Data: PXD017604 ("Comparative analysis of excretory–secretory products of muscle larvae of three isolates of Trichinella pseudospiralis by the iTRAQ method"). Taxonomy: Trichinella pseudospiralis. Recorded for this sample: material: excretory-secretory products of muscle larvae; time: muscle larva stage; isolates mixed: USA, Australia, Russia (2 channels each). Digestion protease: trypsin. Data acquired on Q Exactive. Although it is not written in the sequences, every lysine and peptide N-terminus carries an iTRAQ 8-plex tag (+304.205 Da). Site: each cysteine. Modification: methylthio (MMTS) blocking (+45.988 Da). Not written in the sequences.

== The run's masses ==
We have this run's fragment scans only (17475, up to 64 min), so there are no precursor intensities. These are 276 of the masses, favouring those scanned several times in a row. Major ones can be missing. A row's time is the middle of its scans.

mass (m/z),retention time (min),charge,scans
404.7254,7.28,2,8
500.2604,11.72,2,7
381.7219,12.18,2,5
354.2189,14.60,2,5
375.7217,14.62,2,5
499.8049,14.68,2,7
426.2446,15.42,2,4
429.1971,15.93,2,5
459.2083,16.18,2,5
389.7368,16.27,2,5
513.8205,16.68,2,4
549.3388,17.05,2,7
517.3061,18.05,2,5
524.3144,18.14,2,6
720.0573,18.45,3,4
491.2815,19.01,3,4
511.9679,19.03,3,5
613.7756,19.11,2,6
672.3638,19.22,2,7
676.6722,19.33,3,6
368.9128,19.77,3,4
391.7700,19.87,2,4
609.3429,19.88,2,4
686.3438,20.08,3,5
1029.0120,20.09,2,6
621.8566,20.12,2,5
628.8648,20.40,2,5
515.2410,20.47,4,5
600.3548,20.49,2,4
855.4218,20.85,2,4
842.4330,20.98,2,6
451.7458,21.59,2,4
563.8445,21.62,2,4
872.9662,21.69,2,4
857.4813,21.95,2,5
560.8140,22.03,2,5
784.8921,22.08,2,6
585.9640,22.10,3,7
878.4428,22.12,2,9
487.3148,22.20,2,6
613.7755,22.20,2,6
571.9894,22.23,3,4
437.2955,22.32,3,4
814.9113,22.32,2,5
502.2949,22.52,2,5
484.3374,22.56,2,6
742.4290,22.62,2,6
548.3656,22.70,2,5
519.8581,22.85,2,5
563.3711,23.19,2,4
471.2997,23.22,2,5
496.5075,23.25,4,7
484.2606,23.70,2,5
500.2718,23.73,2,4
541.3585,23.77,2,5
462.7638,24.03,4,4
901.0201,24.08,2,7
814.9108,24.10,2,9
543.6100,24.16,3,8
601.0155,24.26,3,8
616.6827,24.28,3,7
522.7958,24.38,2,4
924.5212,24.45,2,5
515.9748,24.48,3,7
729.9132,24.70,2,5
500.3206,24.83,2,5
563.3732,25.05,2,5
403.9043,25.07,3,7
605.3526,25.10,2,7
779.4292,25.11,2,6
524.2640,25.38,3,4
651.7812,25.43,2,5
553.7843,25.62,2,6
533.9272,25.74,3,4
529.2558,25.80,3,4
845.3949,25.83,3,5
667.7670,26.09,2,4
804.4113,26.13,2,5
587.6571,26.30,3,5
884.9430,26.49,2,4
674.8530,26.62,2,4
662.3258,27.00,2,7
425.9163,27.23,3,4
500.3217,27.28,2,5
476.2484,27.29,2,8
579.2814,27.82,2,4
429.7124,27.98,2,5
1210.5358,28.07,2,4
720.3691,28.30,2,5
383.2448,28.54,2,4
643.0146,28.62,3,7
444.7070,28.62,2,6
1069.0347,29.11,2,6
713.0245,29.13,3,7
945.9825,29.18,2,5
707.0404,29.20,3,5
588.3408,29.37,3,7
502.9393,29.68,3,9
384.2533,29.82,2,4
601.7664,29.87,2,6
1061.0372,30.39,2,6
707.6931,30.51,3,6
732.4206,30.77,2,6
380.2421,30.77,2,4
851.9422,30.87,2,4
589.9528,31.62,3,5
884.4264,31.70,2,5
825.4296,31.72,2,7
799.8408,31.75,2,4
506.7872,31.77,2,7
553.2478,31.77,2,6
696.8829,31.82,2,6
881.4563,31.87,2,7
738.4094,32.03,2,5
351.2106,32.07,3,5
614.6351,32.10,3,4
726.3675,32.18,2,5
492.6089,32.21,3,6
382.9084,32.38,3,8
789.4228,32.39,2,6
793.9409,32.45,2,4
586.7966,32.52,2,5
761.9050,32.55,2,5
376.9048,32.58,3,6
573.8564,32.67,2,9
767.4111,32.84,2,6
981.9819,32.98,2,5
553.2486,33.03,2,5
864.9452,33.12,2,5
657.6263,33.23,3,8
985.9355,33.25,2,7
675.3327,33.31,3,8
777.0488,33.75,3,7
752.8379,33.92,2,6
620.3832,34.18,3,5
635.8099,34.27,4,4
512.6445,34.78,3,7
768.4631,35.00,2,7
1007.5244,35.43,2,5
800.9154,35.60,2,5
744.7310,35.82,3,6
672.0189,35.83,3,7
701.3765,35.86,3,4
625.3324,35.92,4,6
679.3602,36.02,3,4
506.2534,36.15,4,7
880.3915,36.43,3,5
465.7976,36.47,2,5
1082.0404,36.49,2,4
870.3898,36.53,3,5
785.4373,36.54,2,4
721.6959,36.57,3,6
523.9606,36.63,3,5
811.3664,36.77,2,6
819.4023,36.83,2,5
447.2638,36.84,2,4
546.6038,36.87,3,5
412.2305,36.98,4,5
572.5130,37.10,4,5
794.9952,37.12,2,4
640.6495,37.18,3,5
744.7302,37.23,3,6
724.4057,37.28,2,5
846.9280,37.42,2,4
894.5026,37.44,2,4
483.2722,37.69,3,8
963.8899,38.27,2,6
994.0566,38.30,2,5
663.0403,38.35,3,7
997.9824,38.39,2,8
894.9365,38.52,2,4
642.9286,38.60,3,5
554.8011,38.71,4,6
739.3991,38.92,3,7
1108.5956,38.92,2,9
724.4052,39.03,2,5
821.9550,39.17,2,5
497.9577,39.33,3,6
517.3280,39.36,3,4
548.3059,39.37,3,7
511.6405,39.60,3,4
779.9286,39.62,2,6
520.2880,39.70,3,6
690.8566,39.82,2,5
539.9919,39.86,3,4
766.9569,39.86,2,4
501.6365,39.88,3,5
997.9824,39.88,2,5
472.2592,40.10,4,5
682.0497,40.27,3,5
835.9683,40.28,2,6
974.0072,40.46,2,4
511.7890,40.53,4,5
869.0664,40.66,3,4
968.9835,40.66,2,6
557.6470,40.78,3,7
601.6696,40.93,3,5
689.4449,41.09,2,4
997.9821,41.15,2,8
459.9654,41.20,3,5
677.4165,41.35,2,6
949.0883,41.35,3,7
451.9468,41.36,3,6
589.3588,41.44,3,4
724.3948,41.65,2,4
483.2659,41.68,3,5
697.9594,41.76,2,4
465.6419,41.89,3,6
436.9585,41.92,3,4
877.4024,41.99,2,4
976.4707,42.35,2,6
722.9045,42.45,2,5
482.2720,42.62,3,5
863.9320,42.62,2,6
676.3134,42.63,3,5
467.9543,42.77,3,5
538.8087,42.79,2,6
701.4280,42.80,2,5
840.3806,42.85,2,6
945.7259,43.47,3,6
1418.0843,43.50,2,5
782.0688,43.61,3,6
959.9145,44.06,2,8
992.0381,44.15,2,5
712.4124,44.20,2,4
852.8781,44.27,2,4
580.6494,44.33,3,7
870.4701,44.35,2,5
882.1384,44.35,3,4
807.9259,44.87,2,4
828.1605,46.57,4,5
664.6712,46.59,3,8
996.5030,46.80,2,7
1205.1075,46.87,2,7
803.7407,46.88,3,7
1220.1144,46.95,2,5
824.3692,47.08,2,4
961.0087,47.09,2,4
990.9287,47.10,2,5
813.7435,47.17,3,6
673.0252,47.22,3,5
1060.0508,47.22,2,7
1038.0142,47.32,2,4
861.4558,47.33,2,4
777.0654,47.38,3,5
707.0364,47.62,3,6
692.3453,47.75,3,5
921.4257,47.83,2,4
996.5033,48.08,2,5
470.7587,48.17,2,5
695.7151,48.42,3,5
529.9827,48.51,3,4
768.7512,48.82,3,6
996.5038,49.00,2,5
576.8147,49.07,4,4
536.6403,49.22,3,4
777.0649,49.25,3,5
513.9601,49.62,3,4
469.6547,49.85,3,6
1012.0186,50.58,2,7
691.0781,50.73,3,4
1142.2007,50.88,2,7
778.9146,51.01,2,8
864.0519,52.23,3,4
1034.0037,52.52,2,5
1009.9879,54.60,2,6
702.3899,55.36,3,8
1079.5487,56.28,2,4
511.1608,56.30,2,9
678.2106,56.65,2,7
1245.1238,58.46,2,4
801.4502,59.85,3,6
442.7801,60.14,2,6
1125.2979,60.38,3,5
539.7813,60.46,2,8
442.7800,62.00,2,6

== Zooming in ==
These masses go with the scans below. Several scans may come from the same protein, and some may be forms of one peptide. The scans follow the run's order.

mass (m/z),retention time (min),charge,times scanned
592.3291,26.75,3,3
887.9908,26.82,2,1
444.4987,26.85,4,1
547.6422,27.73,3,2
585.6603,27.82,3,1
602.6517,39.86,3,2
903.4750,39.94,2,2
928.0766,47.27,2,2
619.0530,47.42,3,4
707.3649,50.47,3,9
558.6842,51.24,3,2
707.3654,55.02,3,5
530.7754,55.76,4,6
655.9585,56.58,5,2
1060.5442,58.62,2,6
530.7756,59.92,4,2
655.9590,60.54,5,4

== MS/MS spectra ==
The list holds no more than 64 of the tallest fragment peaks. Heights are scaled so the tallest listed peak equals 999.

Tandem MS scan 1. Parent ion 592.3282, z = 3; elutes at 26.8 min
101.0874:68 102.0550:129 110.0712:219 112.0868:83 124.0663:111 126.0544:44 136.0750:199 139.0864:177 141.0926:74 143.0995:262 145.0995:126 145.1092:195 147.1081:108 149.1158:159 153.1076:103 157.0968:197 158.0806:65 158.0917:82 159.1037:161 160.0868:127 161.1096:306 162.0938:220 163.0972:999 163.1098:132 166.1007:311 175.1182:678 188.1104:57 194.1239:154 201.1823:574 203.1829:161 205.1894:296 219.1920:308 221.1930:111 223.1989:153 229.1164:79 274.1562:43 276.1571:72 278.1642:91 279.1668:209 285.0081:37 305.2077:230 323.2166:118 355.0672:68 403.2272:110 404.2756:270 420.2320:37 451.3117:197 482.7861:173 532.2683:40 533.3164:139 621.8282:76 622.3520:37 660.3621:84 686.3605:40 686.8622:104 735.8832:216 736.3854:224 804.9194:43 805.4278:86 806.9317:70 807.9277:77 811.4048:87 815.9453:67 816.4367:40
Ranked matches: {"VEYDKELDR": "high, 99%"}
From: a variant or close relative of Snake venom 5'-nucleotidase (T4D_16498, A0A0V1FTI9)
Annotated peaks: 102.06 is imm. E, 112.09 is imm. R-NH3, 136.08 is imm. Y, 158.09 is y(1)-NH3, 175.12 is y(1), 305.21 is whole tag, 403.23 is y(3), 404.28 is b(1), 482.79 is y(5)++, 532.27 is y(4), 533.32 is b(2), 621.83 is y(7)++, 622.35 is b(5)++, 686.36 is y(8)++, 686.86 is b(6)++, 811.40 is b(4)

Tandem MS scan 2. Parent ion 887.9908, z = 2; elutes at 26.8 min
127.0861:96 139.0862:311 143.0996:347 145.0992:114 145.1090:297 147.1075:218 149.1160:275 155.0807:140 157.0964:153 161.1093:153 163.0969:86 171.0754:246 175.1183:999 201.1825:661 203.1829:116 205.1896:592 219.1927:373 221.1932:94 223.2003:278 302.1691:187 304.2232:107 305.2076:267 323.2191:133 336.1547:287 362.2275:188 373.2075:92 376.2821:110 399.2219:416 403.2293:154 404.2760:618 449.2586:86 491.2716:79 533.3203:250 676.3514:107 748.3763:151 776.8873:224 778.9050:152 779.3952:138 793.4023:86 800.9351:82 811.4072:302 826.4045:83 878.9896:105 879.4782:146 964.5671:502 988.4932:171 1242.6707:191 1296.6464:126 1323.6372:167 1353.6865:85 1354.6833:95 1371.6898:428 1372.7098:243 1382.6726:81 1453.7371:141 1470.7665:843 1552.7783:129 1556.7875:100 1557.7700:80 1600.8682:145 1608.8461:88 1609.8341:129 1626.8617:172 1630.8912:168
The same neutral mass as scan 1, in a different charge state and at about the same time. Recurring here: scan 1's b(1), b(2), b(4), y(1) and y(3).
Ranked matches: {"VEYDKELDR": "high, 98%"}
From: a variant or close relative of Snake venom 5'-nucleotidase (T4D_16498, A0A0V1FTI9)
Annotated peaks: 175.12 is y(1), 376.28 is a(1), 403.23 is y(3), 404.28 is b(1), 533.32 is b(2), 793.40 is b(4)-H2O, 800.94 is b(8)++, 811.41 is b(4), 878.99 is parent-H2O++, 879.48 is parent-NH3++, 964.57 is y(5), 1242.67 is y(7), 1353.69 is y(8)-H2O, 1354.68 is y(8)-NH3, 1371.69 is y(8), 1600.87 is b(8)

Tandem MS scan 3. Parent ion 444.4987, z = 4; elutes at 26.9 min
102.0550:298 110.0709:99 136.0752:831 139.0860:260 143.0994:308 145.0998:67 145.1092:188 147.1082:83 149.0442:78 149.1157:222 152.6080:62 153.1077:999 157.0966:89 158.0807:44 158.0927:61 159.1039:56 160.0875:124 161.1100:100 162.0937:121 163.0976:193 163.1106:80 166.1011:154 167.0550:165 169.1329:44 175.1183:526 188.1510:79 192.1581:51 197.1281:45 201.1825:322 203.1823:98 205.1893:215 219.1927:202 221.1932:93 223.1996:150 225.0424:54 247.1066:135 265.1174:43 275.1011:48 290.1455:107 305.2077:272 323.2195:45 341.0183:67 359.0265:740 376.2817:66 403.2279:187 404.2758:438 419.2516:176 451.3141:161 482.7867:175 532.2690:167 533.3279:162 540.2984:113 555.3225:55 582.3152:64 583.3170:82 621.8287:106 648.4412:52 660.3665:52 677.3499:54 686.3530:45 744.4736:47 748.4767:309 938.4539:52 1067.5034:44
Same neutral mass as scan 2, in a different charge state and at about the same time. Shared peaks include that scan's b(1), b(2), y(1) and y(3).
Ranked matches: {"VEYDKELDR": "high, 99%"}
From: a variant or close relative of Snake venom 5'-nucleotidase (T4D_16498, A0A0V1FTI9)
Annotated peaks: 102.06 is imm. E, 136.08 is imm. Y, 158.09 is y(1)-NH3, 175.12 is y(1), 290.15 is y(2), 376.28 is a(1), 403.23 is y(3), 404.28 is b(1), 482.79 is y(5)++, 532.27 is y(4), 533.33 is b(2), 540.30 is y(6)++, 621.83 is y(7)++, 677.35 is y(8)-H2O++, 686.35 is y(8)++

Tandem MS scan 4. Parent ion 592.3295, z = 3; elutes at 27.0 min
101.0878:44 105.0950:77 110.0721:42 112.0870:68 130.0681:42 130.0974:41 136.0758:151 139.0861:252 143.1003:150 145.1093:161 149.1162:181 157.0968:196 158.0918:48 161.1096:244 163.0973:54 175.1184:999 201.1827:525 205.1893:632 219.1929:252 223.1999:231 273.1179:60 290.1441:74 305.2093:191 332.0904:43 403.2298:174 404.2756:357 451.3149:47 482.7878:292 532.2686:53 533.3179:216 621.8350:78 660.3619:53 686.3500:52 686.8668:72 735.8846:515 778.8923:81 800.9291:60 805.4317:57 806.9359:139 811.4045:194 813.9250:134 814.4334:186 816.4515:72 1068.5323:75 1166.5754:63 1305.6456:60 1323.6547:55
Same neutral mass as scan 2, at another charge and at about the same time. The peaks in common include that scan's b(1), b(2), b(4), b(8)++, y(1) and y(3).
Ranked matches: {"VEYDKELDR": "high, 99%"}
From: a variant or close relative of Snake venom 5'-nucleotidase (T4D_16498, A0A0V1FTI9)
Annotated peaks: 112.09 is imm. R-NH3, 136.08 is imm. Y, 158.09 is y(1)-NH3, 175.12 is y(1), 273.12 is y(2)-NH3, 290.14 is y(2), 305.21 is whole tag, 403.23 is y(3), 404.28 is b(1), 482.79 is y(5)++, 532.27 is y(4), 533.32 is b(2), 621.84 is y(7)++, 686.35 is y(8)++, 686.87 is b(6)++, 800.93 is b(8)++, 811.40 is b(4)

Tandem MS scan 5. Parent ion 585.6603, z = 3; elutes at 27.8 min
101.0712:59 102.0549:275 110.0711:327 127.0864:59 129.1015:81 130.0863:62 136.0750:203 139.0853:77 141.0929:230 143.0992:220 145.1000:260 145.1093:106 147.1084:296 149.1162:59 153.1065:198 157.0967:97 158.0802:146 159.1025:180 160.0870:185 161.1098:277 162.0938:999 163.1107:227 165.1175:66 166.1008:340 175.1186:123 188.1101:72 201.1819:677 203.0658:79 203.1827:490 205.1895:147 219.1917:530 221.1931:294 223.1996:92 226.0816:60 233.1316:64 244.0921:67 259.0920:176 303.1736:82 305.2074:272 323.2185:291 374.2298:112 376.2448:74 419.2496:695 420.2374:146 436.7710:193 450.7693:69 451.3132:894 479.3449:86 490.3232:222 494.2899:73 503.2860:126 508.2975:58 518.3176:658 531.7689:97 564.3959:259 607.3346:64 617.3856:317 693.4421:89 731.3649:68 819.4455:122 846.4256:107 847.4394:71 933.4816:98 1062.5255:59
Ranked matches: {"NVVSDNEELK": "high, 99%"}
From: Snake venom 5'-nucleotidase (T4D_16498, A0A0V1FTI9)
Annotated peaks: 102.05 is imm. E, 305.21 is whole tag, 419.25 is b(1), 451.31 is y(1), 490.32 is a(2), 518.32 is b(2), 564.40 is y(2), 617.39 is b(3), 693.44 is y(3), 819.45 is b(5), 933.48 is b(6), 1062.53 is b(7)

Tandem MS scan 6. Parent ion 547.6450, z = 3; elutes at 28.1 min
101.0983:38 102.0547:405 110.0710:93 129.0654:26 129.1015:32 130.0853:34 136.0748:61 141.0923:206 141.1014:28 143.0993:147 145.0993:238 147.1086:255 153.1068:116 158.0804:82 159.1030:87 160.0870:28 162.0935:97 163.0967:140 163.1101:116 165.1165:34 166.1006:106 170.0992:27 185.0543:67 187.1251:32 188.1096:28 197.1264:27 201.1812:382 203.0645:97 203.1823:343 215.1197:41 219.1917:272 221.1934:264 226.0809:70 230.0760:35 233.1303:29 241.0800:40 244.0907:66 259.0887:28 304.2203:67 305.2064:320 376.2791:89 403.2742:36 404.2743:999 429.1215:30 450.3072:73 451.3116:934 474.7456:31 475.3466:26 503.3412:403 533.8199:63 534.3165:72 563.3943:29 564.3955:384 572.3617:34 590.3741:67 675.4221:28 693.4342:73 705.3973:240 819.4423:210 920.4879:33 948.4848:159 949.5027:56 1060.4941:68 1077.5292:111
Against scan 5, this peptide measures about 114.05 Da lighter. Recurring here: scan 5's y(1), y(2) and y(3). Moved by the same mass: that scan's b(2) to 404.27 (b(1) here), b(3) to 503.34 (b(2) here), b(5) to 705.40 (b(4) here), b(6) to 819.44 (b(5) here), b(7) to 948.48 (b(6) here).
Ranked matches: {"VVSDNEELK": "high, 99%"}
From: Snake venom 5'-nucleotidase (T4D_16498, A0A0V1FTI9)
Annotated peaks: 102.05 is imm. E, 185.05 is SD-H2O internal, 203.06 is SD internal, 226.08 is NE-H2O internal, 230.08 is DN internal, 241.08 is EE-H2O internal, 244.09 is NE internal, 259.09 is EE internal, 305.21 is whole tag, 376.28 is a(1), 404.27 is b(1), 451.31 is y(1), 475.35 is a(2), 503.34 is b(2), 564.40 is y(2), 572.36 is b(3)-H2O, 590.37 is b(3), 675.42 is y(3)-H2O, 693.43 is y(3), 705.40 is b(4), 819.44 is b(5), 920.49 is a(6), 948.48 is b(6), 1060.49 is b(7)-NH3, 1077.53 is b(7)

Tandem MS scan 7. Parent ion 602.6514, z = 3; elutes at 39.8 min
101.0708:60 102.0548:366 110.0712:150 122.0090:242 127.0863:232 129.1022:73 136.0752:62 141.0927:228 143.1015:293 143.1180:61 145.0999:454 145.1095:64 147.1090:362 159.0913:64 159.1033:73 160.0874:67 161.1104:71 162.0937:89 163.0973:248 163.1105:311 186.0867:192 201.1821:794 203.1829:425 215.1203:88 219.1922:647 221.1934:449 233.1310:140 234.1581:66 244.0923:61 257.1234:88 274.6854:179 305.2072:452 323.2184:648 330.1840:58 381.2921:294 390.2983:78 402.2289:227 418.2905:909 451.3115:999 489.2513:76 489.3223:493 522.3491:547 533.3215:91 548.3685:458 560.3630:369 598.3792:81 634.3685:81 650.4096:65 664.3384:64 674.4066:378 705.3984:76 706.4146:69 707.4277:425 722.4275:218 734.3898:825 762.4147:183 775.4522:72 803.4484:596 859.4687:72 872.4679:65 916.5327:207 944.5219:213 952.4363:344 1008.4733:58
Ranked matches: {"IAANECFGGAAK": "high, 99%"}
From: Snake venom 5'-nucleotidase (T4D_16498, A0A0V1FTI9)
Annotated peaks: 102.05 is imm. E, 186.09 is GGA internal, 257.12 is AAN internal, 305.21 is whole tag, 390.30 is a(1), 418.29 is b(1), 451.31 is y(1), 489.32 is b(2), 522.35 is y(2), 560.36 is b(3), 650.41 is y(4), 674.41 is b(4), 707.43 is y(5), 775.45 is a(5), 803.45 is b(5), 952.44 is b(6)

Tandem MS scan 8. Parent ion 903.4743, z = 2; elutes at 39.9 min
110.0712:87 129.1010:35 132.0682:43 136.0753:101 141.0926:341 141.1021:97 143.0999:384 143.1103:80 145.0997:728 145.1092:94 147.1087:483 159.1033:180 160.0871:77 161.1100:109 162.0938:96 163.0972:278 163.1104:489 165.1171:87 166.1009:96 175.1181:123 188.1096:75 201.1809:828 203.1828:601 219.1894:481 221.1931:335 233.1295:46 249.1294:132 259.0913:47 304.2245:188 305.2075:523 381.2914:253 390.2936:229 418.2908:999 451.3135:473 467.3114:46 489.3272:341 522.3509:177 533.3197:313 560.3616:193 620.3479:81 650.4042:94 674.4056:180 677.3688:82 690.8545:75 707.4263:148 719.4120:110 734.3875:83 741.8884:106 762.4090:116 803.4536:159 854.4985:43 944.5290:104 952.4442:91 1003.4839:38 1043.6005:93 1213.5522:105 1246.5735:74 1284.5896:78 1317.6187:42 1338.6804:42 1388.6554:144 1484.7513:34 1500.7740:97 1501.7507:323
The same neutral mass as scan 7, at another charge and at about the same time. The peaks in common include scan 7's b(3), b(4), b(5), b(6), y(1), y(2), y(4) and y(5).
Ranked matches: {"IAANECFGGAAK": "high, 99%"}
From: Snake venom 5'-nucleotidase (T4D_16498, A0A0V1FTI9)
Annotated peaks: 305.21 is whole tag, 390.29 is a(1), 418.29 is b(1), 451.31 is y(1), 489.33 is b(2), 522.35 is y(2), 560.36 is b(3), 650.40 is y(4), 674.41 is b(4), 707.43 is y(5), 803.45 is b(5), 854.50 is y(6), 952.44 is b(6), 1003.48 is y(7), 1213.55 is b(9), 1246.57 is y(9), 1284.59 is b(10), 1317.62 is y(10), 1388.66 is y(11)

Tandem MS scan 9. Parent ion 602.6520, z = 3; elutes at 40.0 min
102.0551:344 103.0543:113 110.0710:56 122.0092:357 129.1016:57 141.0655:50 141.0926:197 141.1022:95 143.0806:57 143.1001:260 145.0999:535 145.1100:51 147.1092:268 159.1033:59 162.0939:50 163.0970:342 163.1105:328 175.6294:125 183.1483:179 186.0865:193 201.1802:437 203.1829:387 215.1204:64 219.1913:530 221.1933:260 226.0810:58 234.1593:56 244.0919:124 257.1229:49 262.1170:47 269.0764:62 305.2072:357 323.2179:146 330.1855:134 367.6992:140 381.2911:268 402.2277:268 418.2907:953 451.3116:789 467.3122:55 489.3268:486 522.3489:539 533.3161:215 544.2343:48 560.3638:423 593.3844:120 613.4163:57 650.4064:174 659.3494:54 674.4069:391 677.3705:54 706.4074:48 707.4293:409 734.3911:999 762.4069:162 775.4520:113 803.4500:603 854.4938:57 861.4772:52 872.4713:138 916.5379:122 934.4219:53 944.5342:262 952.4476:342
Same neutral mass as scan 8, at another charge and at about the same time. Recurring here: scan 8's b(4), b(5), b(6), y(1), y(2), y(4), y(5) and y(6).
Ranked matches: {"IAANECFGGAAK": "high, 99%"}
From: Snake venom 5'-nucleotidase (T4D_16498, A0A0V1FTI9)
Annotated peaks: 102.06 is imm. E, 186.09 is GGA internal, 257.12 is AAN internal, 262.12 is FGG internal, 305.21 is whole tag, 418.29 is b(1), 451.31 is y(1), 489.33 is b(2), 522.35 is y(2), 560.36 is b(3), 593.38 is y(3), 650.41 is y(4), 674.41 is b(4), 707.43 is y(5), 775.45 is a(5), 803.45 is b(5), 854.49 is y(6), 934.42 is b(6)-H2O, 952.45 is b(6)

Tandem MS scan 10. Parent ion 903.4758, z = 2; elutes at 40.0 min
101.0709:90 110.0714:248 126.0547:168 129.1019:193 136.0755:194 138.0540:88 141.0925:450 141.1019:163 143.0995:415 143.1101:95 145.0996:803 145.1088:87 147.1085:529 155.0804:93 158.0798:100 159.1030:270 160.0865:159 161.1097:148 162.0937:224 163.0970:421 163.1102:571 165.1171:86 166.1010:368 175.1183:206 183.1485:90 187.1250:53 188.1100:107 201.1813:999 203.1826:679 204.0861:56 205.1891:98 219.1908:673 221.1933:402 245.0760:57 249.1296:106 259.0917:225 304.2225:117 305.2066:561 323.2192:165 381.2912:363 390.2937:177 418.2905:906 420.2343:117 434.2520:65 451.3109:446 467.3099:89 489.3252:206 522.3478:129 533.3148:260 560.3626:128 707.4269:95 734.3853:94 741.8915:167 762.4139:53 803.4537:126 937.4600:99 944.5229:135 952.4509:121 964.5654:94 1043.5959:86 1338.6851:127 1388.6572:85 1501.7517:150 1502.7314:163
Same neutral mass as scan 9, in a different charge state and at about the same time. The peaks in common include that scan's b(1), b(2), b(3), b(5), b(6), y(1), y(2) and y(5).
Ranked matches: {"IAANECFGGAAK": "fairly high, 90%"}
From: Snake venom 5'-nucleotidase (T4D_16498, A0A0V1FTI9)
Annotated peaks: 305.21 is whole tag, 390.29 is a(1), 418.29 is b(1), 451.31 is y(1), 489.33 is b(2), 522.35 is y(2), 560.36 is b(3), 707.43 is y(5), 803.45 is b(5), 952.45 is b(6), 1388.66 is y(11)

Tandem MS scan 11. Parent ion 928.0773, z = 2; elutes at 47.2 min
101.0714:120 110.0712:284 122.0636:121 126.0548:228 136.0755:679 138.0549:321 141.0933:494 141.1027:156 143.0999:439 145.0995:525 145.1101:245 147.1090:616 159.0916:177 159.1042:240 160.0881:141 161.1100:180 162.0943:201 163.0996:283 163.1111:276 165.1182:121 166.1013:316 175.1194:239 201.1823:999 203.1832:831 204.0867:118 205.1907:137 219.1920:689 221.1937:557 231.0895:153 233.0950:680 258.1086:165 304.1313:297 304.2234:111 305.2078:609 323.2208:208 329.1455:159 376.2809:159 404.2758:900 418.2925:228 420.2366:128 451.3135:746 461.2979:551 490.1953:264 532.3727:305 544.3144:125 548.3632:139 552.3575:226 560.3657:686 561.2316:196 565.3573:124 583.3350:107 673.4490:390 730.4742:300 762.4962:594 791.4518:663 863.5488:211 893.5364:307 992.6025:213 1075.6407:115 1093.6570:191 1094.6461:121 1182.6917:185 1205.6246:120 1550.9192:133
Ranked matches: {"VGVIGYVTPLTK": "high, 99%"}
From: Snake venom 5'-nucleotidase (T4D_16498, A0A0V1FTI9)
Annotated peaks: 136.08 is imm. Y, 305.21 is whole tag, 376.28 is a(1), 404.28 is b(1), 451.31 is y(1), 461.30 is b(2), 532.37 is a(3), 552.36 is y(2), 560.37 is b(3), 583.34 is y(8)-NH3++, 673.45 is b(4), 730.47 is b(5), 762.50 is y(4), 863.55 is y(5), 893.54 is b(6), 992.60 is b(7), 1075.64 is b(8)-H2O, 1093.66 is b(8), 1182.69 is y(8)

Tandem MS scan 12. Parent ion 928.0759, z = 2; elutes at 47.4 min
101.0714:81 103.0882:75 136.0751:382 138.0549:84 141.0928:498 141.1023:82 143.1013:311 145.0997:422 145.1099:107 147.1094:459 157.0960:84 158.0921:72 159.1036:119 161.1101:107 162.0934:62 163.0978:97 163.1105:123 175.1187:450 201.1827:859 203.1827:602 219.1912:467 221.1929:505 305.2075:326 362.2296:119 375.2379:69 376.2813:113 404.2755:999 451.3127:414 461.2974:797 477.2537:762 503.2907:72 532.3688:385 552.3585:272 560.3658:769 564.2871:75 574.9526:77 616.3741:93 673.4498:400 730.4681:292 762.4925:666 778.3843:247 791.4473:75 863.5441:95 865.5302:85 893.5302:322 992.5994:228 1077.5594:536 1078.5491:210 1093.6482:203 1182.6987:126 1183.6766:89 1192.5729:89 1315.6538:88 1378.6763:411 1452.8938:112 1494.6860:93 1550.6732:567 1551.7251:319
Same precursor as scan 11 and at about the same time. Recurring here: scan 11's b(6), b(7), b(8), y(1), y(2), y(4), y(5) and y(8).
Ranked matches: {"VGVIGYVTPLTK": "high, 99%"}
From: Snake venom 5'-nucleotidase (T4D_16498, A0A0V1FTI9)
Annotated peaks: 136.08 is imm. Y, 305.21 is whole tag, 376.28 is a(1), 404.28 is b(1), 451.31 is y(1), 461.30 is b(2), 532.37 is a(3), 552.36 is y(2), 560.37 is b(3), 673.45 is b(4), 730.47 is b(5), 762.49 is y(4), 863.54 is y(5), 865.53 is a(6), 893.53 is b(6), 992.60 is b(7), 1093.65 is b(8), 1182.70 is y(8)

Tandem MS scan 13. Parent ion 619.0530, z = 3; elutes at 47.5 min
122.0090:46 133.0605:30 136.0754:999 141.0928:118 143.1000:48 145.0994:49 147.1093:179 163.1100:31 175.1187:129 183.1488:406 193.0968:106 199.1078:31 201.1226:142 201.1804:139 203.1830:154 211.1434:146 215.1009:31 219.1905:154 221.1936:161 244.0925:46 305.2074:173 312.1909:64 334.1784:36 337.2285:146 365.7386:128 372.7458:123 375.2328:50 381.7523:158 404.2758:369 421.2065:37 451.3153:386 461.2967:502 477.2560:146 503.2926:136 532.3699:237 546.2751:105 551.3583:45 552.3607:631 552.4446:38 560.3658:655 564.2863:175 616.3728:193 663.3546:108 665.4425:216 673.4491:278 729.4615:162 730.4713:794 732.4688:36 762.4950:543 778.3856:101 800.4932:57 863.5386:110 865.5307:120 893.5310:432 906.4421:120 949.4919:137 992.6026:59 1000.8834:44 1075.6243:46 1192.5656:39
Same neutral mass as scan 12, in a different charge state and at about the same time. Recurring here: that scan's b(4), b(5), b(6), b(7), y(1), y(2), y(4) and y(5).
Ranked matches: {"VGVIGYVTPLTK": "high, 99%"}
From: Snake venom 5'-nucleotidase (T4D_16498, A0A0V1FTI9)
Annotated peaks: 136.08 is imm. Y, 183.15 is PL-CO internal, 199.11 is TP internal, 201.12 is VT internal, 211.14 is PL internal, 305.21 is whole tag, 312.19 is TPL internal, 372.75 is y(4)-H2O++, 381.75 is y(4)++, 404.28 is b(1), 421.21 is GYVT internal, 451.32 is y(1), 461.30 is b(2), 532.37 is a(3), 552.36 is y(2), 560.37 is b(3), 665.44 is y(3), 673.45 is b(4), 730.47 is b(5), 762.50 is y(4), 863.54 is y(5), 865.53 is a(6), 893.53 is b(6), 992.60 is b(7), 1075.62 is b(8)-H2O

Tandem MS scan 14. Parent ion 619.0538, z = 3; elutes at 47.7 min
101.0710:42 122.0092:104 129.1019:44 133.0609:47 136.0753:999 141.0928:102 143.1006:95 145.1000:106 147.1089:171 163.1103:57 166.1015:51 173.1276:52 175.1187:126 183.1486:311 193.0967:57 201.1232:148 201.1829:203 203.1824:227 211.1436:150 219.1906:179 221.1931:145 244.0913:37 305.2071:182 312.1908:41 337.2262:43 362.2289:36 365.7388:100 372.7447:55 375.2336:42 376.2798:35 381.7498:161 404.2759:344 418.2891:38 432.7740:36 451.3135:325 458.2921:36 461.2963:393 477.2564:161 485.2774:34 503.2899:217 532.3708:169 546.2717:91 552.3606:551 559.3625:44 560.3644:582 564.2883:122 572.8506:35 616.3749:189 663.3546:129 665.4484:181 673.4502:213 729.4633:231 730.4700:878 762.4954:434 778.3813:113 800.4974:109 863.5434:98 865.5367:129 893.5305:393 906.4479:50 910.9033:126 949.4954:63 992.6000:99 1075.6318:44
Same neutral mass as scan 11, at another charge. Recurring here: that scan's b(4), b(5), b(6), b(7), y(1), y(2), y(4) and y(5).
Ranked matches: {"VGVIGYVTPLTK": "high, 99%"}
From: Snake venom 5'-nucleotidase (T4D_16498, A0A0V1FTI9)
Annotated peaks: 136.08 is imm. Y, 173.13 is VT-CO internal, 183.15 is PL-CO internal, 201.12 is VT internal, 211.14 is PL internal, 305.21 is whole tag, 312.19 is TPL internal, 372.74 is y(4)-H2O++, 376.28 is a(1), 381.75 is y(4)++, 404.28 is b(1), 451.31 is y(1), 461.30 is b(2), 532.37 is a(3), 552.36 is y(2), 560.36 is b(3), 665.45 is y(3), 673.45 is b(4), 730.47 is b(5), 762.50 is y(4), 863.54 is y(5), 865.54 is a(6), 893.53 is b(6), 992.60 is b(7), 1075.63 is b(8)-H2O

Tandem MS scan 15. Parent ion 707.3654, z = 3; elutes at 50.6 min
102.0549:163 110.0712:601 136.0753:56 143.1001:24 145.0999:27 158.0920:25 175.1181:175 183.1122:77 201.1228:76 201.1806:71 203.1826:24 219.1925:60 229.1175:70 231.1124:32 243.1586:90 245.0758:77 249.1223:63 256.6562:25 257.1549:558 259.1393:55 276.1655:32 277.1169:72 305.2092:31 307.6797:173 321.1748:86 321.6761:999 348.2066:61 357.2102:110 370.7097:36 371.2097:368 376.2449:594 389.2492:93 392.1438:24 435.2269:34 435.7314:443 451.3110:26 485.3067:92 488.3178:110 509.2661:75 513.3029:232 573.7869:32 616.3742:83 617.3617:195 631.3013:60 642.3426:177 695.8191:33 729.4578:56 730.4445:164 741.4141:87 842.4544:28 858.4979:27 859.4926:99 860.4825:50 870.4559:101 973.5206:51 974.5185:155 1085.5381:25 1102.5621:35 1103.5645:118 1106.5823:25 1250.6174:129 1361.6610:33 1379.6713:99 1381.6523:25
Ranked matches: {"AHEVEFEDEIEVLTR": "high, 99%"}
From: Snake venom 5'-nucleotidase (T4D_16498, A0A0V1FTI9)
Annotated peaks: 102.05 is imm. E, 110.07 is imm. H, 158.09 is y(1)-NH3, 175.12 is y(1), 201.12 is EV-CO internal, 229.12 is EV internal, 245.08 is ED internal, 249.12 is EF-CO internal, 257.15 is b(2)++, 259.14 is y(2)-NH3, 276.17 is y(2), 277.12 is EF internal, 305.21 is whole tag, 321.68 is b(3)++, 357.21 is y(6)-NH3++, 371.21 is b(4)++, 376.24 is b(1), 389.25 is y(3), 392.14 is FED internal, 435.73 is b(5)++, 485.31 is a(2), 488.32 is y(4), 509.27 is b(6)++, 513.30 is b(2), 573.79 is b(7)++, 617.36 is y(5), 631.30 is b(8)++, 642.34 is b(3), 695.82 is b(9)++, 730.44 is y(6), 741.41 is b(4), 842.45 is y(7)-NH3, 859.49 is y(7), 870.46 is b(5), 974.52 is y(8), 1085.54 is y(9)-H2O, 1103.56 is y(9), 1250.62 is y(10), 1361.66 is y(11)-H2O, 1379.67 is y(11)

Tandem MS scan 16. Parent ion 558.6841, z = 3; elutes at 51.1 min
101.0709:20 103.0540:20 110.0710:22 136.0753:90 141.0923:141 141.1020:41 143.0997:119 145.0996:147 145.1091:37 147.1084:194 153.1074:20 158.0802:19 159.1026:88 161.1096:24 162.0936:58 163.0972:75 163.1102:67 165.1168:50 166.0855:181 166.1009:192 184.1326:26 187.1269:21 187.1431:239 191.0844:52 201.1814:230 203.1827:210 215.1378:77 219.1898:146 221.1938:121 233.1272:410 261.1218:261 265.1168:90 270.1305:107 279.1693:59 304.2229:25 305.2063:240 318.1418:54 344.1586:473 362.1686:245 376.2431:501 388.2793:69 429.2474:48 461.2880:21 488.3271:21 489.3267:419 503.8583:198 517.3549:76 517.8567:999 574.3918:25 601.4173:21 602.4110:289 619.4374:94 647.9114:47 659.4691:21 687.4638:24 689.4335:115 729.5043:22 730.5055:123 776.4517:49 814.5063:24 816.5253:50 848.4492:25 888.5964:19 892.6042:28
Ranked matches: {"ALLKPYTIF": "high, 99%"}
From: Snake venom 5'-nucleotidase (T4D_16498, A0A0V1FTI9)
Annotated peaks: 136.08 is imm. Y, 166.09 is y(1), 279.17 is y(2), 305.21 is whole tag, 344.16 is PYT-H2O internal, 362.17 is PYT internal, 376.24 is b(1), 489.33 is b(2), 517.86 is b(4)++, 602.41 is b(3), 647.91 is b(6)++, 659.47 is LLK internal, 689.43 is b(7)-H2O++

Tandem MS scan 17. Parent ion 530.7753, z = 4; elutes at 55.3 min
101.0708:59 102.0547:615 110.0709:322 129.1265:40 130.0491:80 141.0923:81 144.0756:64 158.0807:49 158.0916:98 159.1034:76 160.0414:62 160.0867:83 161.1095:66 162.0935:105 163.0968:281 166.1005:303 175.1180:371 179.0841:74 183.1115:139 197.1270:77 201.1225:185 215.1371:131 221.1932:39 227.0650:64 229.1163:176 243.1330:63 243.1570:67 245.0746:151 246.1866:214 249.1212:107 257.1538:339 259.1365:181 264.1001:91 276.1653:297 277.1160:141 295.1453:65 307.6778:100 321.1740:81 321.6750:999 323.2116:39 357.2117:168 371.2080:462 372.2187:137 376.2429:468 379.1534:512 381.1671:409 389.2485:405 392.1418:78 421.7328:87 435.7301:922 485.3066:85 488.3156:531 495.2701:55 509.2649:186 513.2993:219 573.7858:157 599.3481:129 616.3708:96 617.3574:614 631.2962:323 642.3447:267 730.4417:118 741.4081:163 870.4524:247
Same neutral mass as scan 15, in a different charge state, but 5 min later. Shared peaks include that scan's b(7)++, b(8)++, y(1), y(2), y(3), y(4), y(5) and y(6).
Ranked matches: {"AHEVEFEDEIEVLTR": "high, 99%"}
From: Snake venom 5'-nucleotidase (T4D_16498, A0A0V1FTI9)
Annotated peaks: 102.05 is imm. E, 110.07 is imm. H, 158.09 is y(1)-NH3, 175.12 is y(1), 197.13 is LT-H2O internal, 201.12 is EV-CO internal, 215.14 is LT internal, 227.07 is ED-H2O internal, 229.12 is EV internal, 243.13 is EI internal, 245.07 is ED internal, 249.12 is EF-CO internal, 257.15 is b(2)++, 259.14 is y(2)-NH3, 276.17 is y(2), 277.12 is EF internal, 321.68 is b(3)++, 357.21 is y(6)-NH3++, 371.21 is b(4)++, 372.22 is y(3)-NH3, 376.24 is b(1), 389.25 is y(3), 392.14 is FED internal, 421.73 is y(7)-NH3++, 435.73 is b(5)++, 485.31 is a(2), 488.32 is y(4), 509.26 is b(6)++, 513.30 is b(2), 573.79 is b(7)++, 599.35 is y(5)-H2O, 617.36 is y(5), 631.30 is b(8)++, 642.34 is b(3), 730.44 is y(6), 741.41 is b(4), 870.45 is b(5)

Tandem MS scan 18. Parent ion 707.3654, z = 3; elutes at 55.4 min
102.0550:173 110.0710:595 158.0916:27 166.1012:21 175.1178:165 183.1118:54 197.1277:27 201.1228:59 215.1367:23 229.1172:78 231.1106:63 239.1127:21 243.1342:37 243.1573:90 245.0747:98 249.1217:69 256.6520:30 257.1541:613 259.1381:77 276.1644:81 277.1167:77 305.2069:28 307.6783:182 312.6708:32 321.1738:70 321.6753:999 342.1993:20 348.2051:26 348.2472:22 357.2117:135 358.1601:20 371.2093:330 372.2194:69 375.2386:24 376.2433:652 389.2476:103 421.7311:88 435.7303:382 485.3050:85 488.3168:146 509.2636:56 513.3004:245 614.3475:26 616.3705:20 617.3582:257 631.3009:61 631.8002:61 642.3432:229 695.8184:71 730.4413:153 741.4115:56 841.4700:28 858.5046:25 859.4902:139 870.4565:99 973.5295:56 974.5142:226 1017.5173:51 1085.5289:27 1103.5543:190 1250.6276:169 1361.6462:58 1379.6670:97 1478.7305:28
The same precursor as scan 15, but 5 min later. Shared peaks include scan 15's y(4), y(5), y(6), y(7), y(8), y(9), y(10) and y(11).
Ranked matches: {"AHEVEFEDEIEVLTR": "high, 99%"}
From: Snake venom 5'-nucleotidase (T4D_16498, A0A0V1FTI9)
Annotated peaks: 102.06 is imm. E, 110.07 is imm. H, 158.09 is y(1)-NH3, 175.12 is y(1), 197.13 is LT-H2O internal, 201.12 is EV-CO internal, 215.14 is LT internal, 229.12 is EV internal, 243.13 is EI internal, 245.07 is ED internal, 249.12 is EF-CO internal, 257.15 is b(2)++, 259.14 is y(2)-NH3, 276.16 is y(2), 277.12 is EF internal, 312.67 is b(3)-H2O++, 321.68 is b(3)++, 342.20 is IEV internal, 348.25 is a(1), 357.21 is y(6)-NH3++, 358.16 is EVE internal, 371.21 is b(4)++, 372.22 is y(3)-NH3, 376.24 is b(1), 389.25 is y(3), 421.73 is y(7)-NH3++, 435.73 is b(5)++, 485.31 is a(2), 488.32 is y(4), 509.26 is b(6)++, 513.30 is b(2), 614.35 is a(3), 617.36 is y(5), 631.30 is b(8)++, 631.80 is b(8)++ isotope, 642.34 is b(3), 695.82 is b(9)++, 730.44 is y(6), 741.41 is b(4), 841.47 is y(7)-H2O, 859.49 is y(7), 870.46 is b(5), 974.51 is y(8), 1017.52 is b(6), 1085.53 is y(9)-H2O, 1103.55 is y(9), 1250.63 is y(10), 1361.65 is y(11)-H2O, 1379.67 is y(11), 1478.73 is y(12)

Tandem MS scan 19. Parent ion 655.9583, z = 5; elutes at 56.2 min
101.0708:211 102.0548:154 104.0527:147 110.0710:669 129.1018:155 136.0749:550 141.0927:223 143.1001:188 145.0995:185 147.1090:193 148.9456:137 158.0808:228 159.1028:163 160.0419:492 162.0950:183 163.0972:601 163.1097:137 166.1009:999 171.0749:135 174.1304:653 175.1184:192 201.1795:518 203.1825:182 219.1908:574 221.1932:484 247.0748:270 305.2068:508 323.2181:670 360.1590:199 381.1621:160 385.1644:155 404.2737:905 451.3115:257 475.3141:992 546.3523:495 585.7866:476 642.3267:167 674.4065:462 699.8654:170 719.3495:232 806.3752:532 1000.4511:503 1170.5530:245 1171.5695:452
Ranked matches: {"VAAQLKEEGVN[Deamidated]MIIAVGHSGIQMDR": "medium, 75%", "VAAQLKEEGVNMIIAVGHSGIQMDR as its M+1 isotope": "very low, 15%"}
Deamidation and a 13C precursor both add about 1 Da.
From: Snake venom 5'-nucleotidase (T4D_16498, A0A0V1FTI9)
Annotated peaks, taking the likeliest candidate: 101.07 is imm. Q, 102.05 is imm. E, 104.05 is imm. M, 110.07 is imm. H, 175.12 is y(1), 404.27 is b(1), 475.31 is b(2), 546.35 is b(3), 585.79 is y(11)++, 642.33 is y(12)++, 674.41 is b(4), 719.35 is y(6), 806.38 is y(7), 1000.45 is y(9), 1170.55 is y(11)

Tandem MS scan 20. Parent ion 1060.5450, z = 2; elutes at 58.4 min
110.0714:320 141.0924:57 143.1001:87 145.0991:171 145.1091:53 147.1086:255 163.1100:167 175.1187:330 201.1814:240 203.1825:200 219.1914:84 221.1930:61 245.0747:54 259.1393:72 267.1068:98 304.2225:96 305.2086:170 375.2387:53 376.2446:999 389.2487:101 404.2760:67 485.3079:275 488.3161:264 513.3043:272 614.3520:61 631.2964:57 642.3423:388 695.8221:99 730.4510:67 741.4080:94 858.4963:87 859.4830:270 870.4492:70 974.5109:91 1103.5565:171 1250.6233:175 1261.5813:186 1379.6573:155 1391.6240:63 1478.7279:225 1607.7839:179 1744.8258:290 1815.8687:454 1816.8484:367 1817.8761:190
The same neutral mass as scan 15, at another charge, but 8 min later. Recurring here: scan 15's y(3), y(4), y(6), y(7), y(8), y(9), y(10) and y(11).
Ranked matches: {"AHEVEFEDEIEVLTR": "high, 99%"}
From: Snake venom 5'-nucleotidase (T4D_16498, A0A0V1FTI9)
Annotated peaks: 110.07 is imm. H, 175.12 is y(1), 245.07 is ED internal, 259.14 is y(2)-NH3, 267.11 is HE internal, 305.21 is whole tag, 376.24 is b(1), 389.25 is y(3), 485.31 is a(2), 488.32 is y(4), 513.30 is b(2), 614.35 is a(3), 631.30 is b(8)++, 642.34 is b(3), 695.82 is b(9)++, 730.45 is y(6), 741.41 is b(4), 859.48 is y(7), 870.45 is b(5), 974.51 is y(8), 1103.56 is y(9), 1250.62 is y(10), 1261.58 is b(8), 1379.66 is y(11), 1478.73 is y(12), 1607.78 is y(13), 1744.83 is y(14)

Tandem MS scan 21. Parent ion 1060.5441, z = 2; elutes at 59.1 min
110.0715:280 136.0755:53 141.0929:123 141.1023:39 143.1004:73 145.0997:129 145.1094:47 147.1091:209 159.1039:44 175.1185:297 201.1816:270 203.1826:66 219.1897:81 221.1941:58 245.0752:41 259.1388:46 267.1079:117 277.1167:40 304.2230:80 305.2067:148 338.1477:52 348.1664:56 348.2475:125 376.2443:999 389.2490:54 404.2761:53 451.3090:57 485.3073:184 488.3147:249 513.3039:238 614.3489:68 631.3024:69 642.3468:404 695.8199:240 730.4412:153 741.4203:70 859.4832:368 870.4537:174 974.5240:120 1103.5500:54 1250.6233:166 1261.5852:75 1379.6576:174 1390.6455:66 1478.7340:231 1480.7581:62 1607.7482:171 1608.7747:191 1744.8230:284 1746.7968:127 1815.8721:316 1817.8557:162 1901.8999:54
Same neutral mass as scan 15, in a different charge state, but 8 min later. Shared peaks include scan 15's y(3), y(4), y(6), y(7), y(8), y(9), y(10) and y(11).
Ranked matches: {"AHEVEFEDEIEVLTR": "high, 99%"}
From: Snake venom 5'-nucleotidase (T4D_16498, A0A0V1FTI9)
Annotated peaks: 110.07 is imm. H, 175.12 is y(1), 245.08 is ED internal, 259.14 is y(2)-NH3, 267.11 is HE internal, 277.12 is EF internal, 348.25 is a(1), 376.24 is b(1), 389.25 is y(3), 485.31 is a(2), 488.31 is y(4), 513.30 is b(2), 614.35 is a(3), 631.30 is b(8)++, 642.35 is b(3), 695.82 is b(9)++, 730.44 is y(6), 741.42 is b(4), 859.48 is y(7), 870.45 is b(5), 974.52 is y(8), 1103.55 is y(9), 1250.62 is y(10), 1261.59 is b(8), 1379.66 is y(11), 1390.65 is b(9), 1478.73 is y(12), 1607.75 is y(13), 1744.82 is y(14)

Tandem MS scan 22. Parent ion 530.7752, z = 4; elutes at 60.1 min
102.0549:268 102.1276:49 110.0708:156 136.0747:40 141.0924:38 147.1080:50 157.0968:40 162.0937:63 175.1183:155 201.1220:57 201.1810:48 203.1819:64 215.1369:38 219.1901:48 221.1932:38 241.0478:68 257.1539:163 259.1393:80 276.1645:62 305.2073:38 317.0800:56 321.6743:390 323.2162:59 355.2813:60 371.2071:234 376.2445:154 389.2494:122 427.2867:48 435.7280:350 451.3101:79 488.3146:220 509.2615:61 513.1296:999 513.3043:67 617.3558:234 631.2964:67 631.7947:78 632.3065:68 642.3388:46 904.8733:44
Same precursor as scan 17, but 5 min later. Shared peaks include that scan's b(5)++, b(6)++, b(8)++, y(1), y(2), y(3), y(4) and y(5).
Ranked matches: {"AHEVEFEDEIEVLTR": "high, 99%"}
From: Snake venom 5'-nucleotidase (T4D_16498, A0A0V1FTI9)
Annotated peaks: 102.05 is imm. E, 110.07 is imm. H, 175.12 is y(1), 215.14 is LT internal, 257.15 is b(2)++, 259.14 is y(2)-NH3, 276.16 is y(2), 305.21 is whole tag, 321.67 is b(3)++, 371.21 is b(4)++, 376.24 is b(1), 389.25 is y(3), 435.73 is b(5)++, 488.31 is y(4), 509.26 is b(6)++, 513.30 is b(2), 617.36 is y(5), 631.30 is b(8)++, 631.79 is b(8)++ isotope, 642.34 is b(3)

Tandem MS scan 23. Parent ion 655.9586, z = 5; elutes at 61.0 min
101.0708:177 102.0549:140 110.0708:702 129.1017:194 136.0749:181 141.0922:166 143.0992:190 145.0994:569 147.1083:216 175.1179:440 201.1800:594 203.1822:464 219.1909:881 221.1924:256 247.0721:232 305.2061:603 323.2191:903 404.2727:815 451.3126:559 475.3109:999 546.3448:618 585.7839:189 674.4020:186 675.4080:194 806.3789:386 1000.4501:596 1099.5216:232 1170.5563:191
Ranked matches: {"VAAQLKEEGVN[Deamidated]MIIAVGHSGIQMDR": "low, 60%", "VAAQLKEEGVNMIIAVGHSGIQMDR as its M+1 isotope": "very low, 20%", "VAAQ[Deamidated]LKEEGVNMIIAVGHSGIQMDR": "very low, 10%"}
Deamidation and a 13C precursor both add about 1 Da.
From: Snake venom 5'-nucleotidase (T4D_16498, A0A0V1FTI9)
Annotated peaks, taking the likeliest candidate: 101.07 is imm. Q, 102.05 is imm. E, 110.07 is imm. H, 175.12 is y(1), 404.27 is b(1), 475.31 is b(2), 546.34 is b(3), 585.78 is y(11)++, 674.40 is b(4), 806.38 is y(7), 1000.45 is y(9), 1099.52 is y(10), 1170.56 is y(11)

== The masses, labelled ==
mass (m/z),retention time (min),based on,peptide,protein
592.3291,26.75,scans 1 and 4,VEYDKELDR,a variant or close relative of Snake venom 5'-nucleotidase (A0A0V1FTI9)
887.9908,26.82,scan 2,VEYDKELDR,a variant or close relative of Snake venom 5'-nucleotidase (A0A0V1FTI9)
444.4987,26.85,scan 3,VEYDKELDR,a variant or close relative of Snake venom 5'-nucleotidase (A0A0V1FTI9)
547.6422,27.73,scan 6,VVSDNEELK,Snake venom 5'-nucleotidase (A0A0V1FTI9)
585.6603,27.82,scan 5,NVVSDNEELK,Snake venom 5'-nucleotidase (A0A0V1FTI9)
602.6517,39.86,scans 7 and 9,IAANECFGGAAK,Snake venom 5'-nucleotidase (A0A0V1FTI9)
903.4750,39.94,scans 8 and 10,IAANECFGGAAK,Snake venom 5'-nucleotidase (A0A0V1FTI9)
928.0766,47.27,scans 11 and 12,VGVIGYVTPLTK,Snake venom 5'-nucleotidase (A0A0V1FTI9)
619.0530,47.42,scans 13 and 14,VGVIGYVTPLTK,Snake venom 5'-nucleotidase (A0A0V1FTI9)
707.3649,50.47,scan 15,AHEVEFEDEIEVLTR,Snake venom 5'-nucleotidase (A0A0V1FTI9)
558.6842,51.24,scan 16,ALLKPYTIF,Snake venom 5'-nucleotidase (A0A0V1FTI9)
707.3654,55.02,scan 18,AHEVEFEDEIEVLTR,Snake venom 5'-nucleotidase (A0A0V1FTI9)
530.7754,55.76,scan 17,AHEVEFEDEIEVLTR,Snake venom 5'-nucleotidase (A0A0V1FTI9)
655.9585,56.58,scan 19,VAAQLKEEGVN[Deamidated]MIIAVGHSGIQMDR (uncertain),Snake venom 5'-nucleotidase (A0A0V1FTI9)
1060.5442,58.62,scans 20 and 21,AHEVEFEDEIEVLTR,Snake venom 5'-nucleotidase (A0A0V1FTI9)
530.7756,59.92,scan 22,AHEVEFEDEIEVLTR,Snake venom 5'-nucleotidase (A0A0V1FTI9)
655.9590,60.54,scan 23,VAAQLKEEGVN[Deamidated]MIIAVGHSGIQMDR (uncertain),Snake venom 5'-nucleotidase (A0A0V1FTI9)

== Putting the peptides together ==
- Scans 1, 2, 3, 4, 5, 6, 7, 8, 9, 10, 11, 12, 13, 14, 15, 16, 17, 18, 19, 20, 21, 22 and 23: 8 peptides of Snake venom 5'-nucleotidase (T4D_16498, A0A0V1FTI9) or of its close relatives.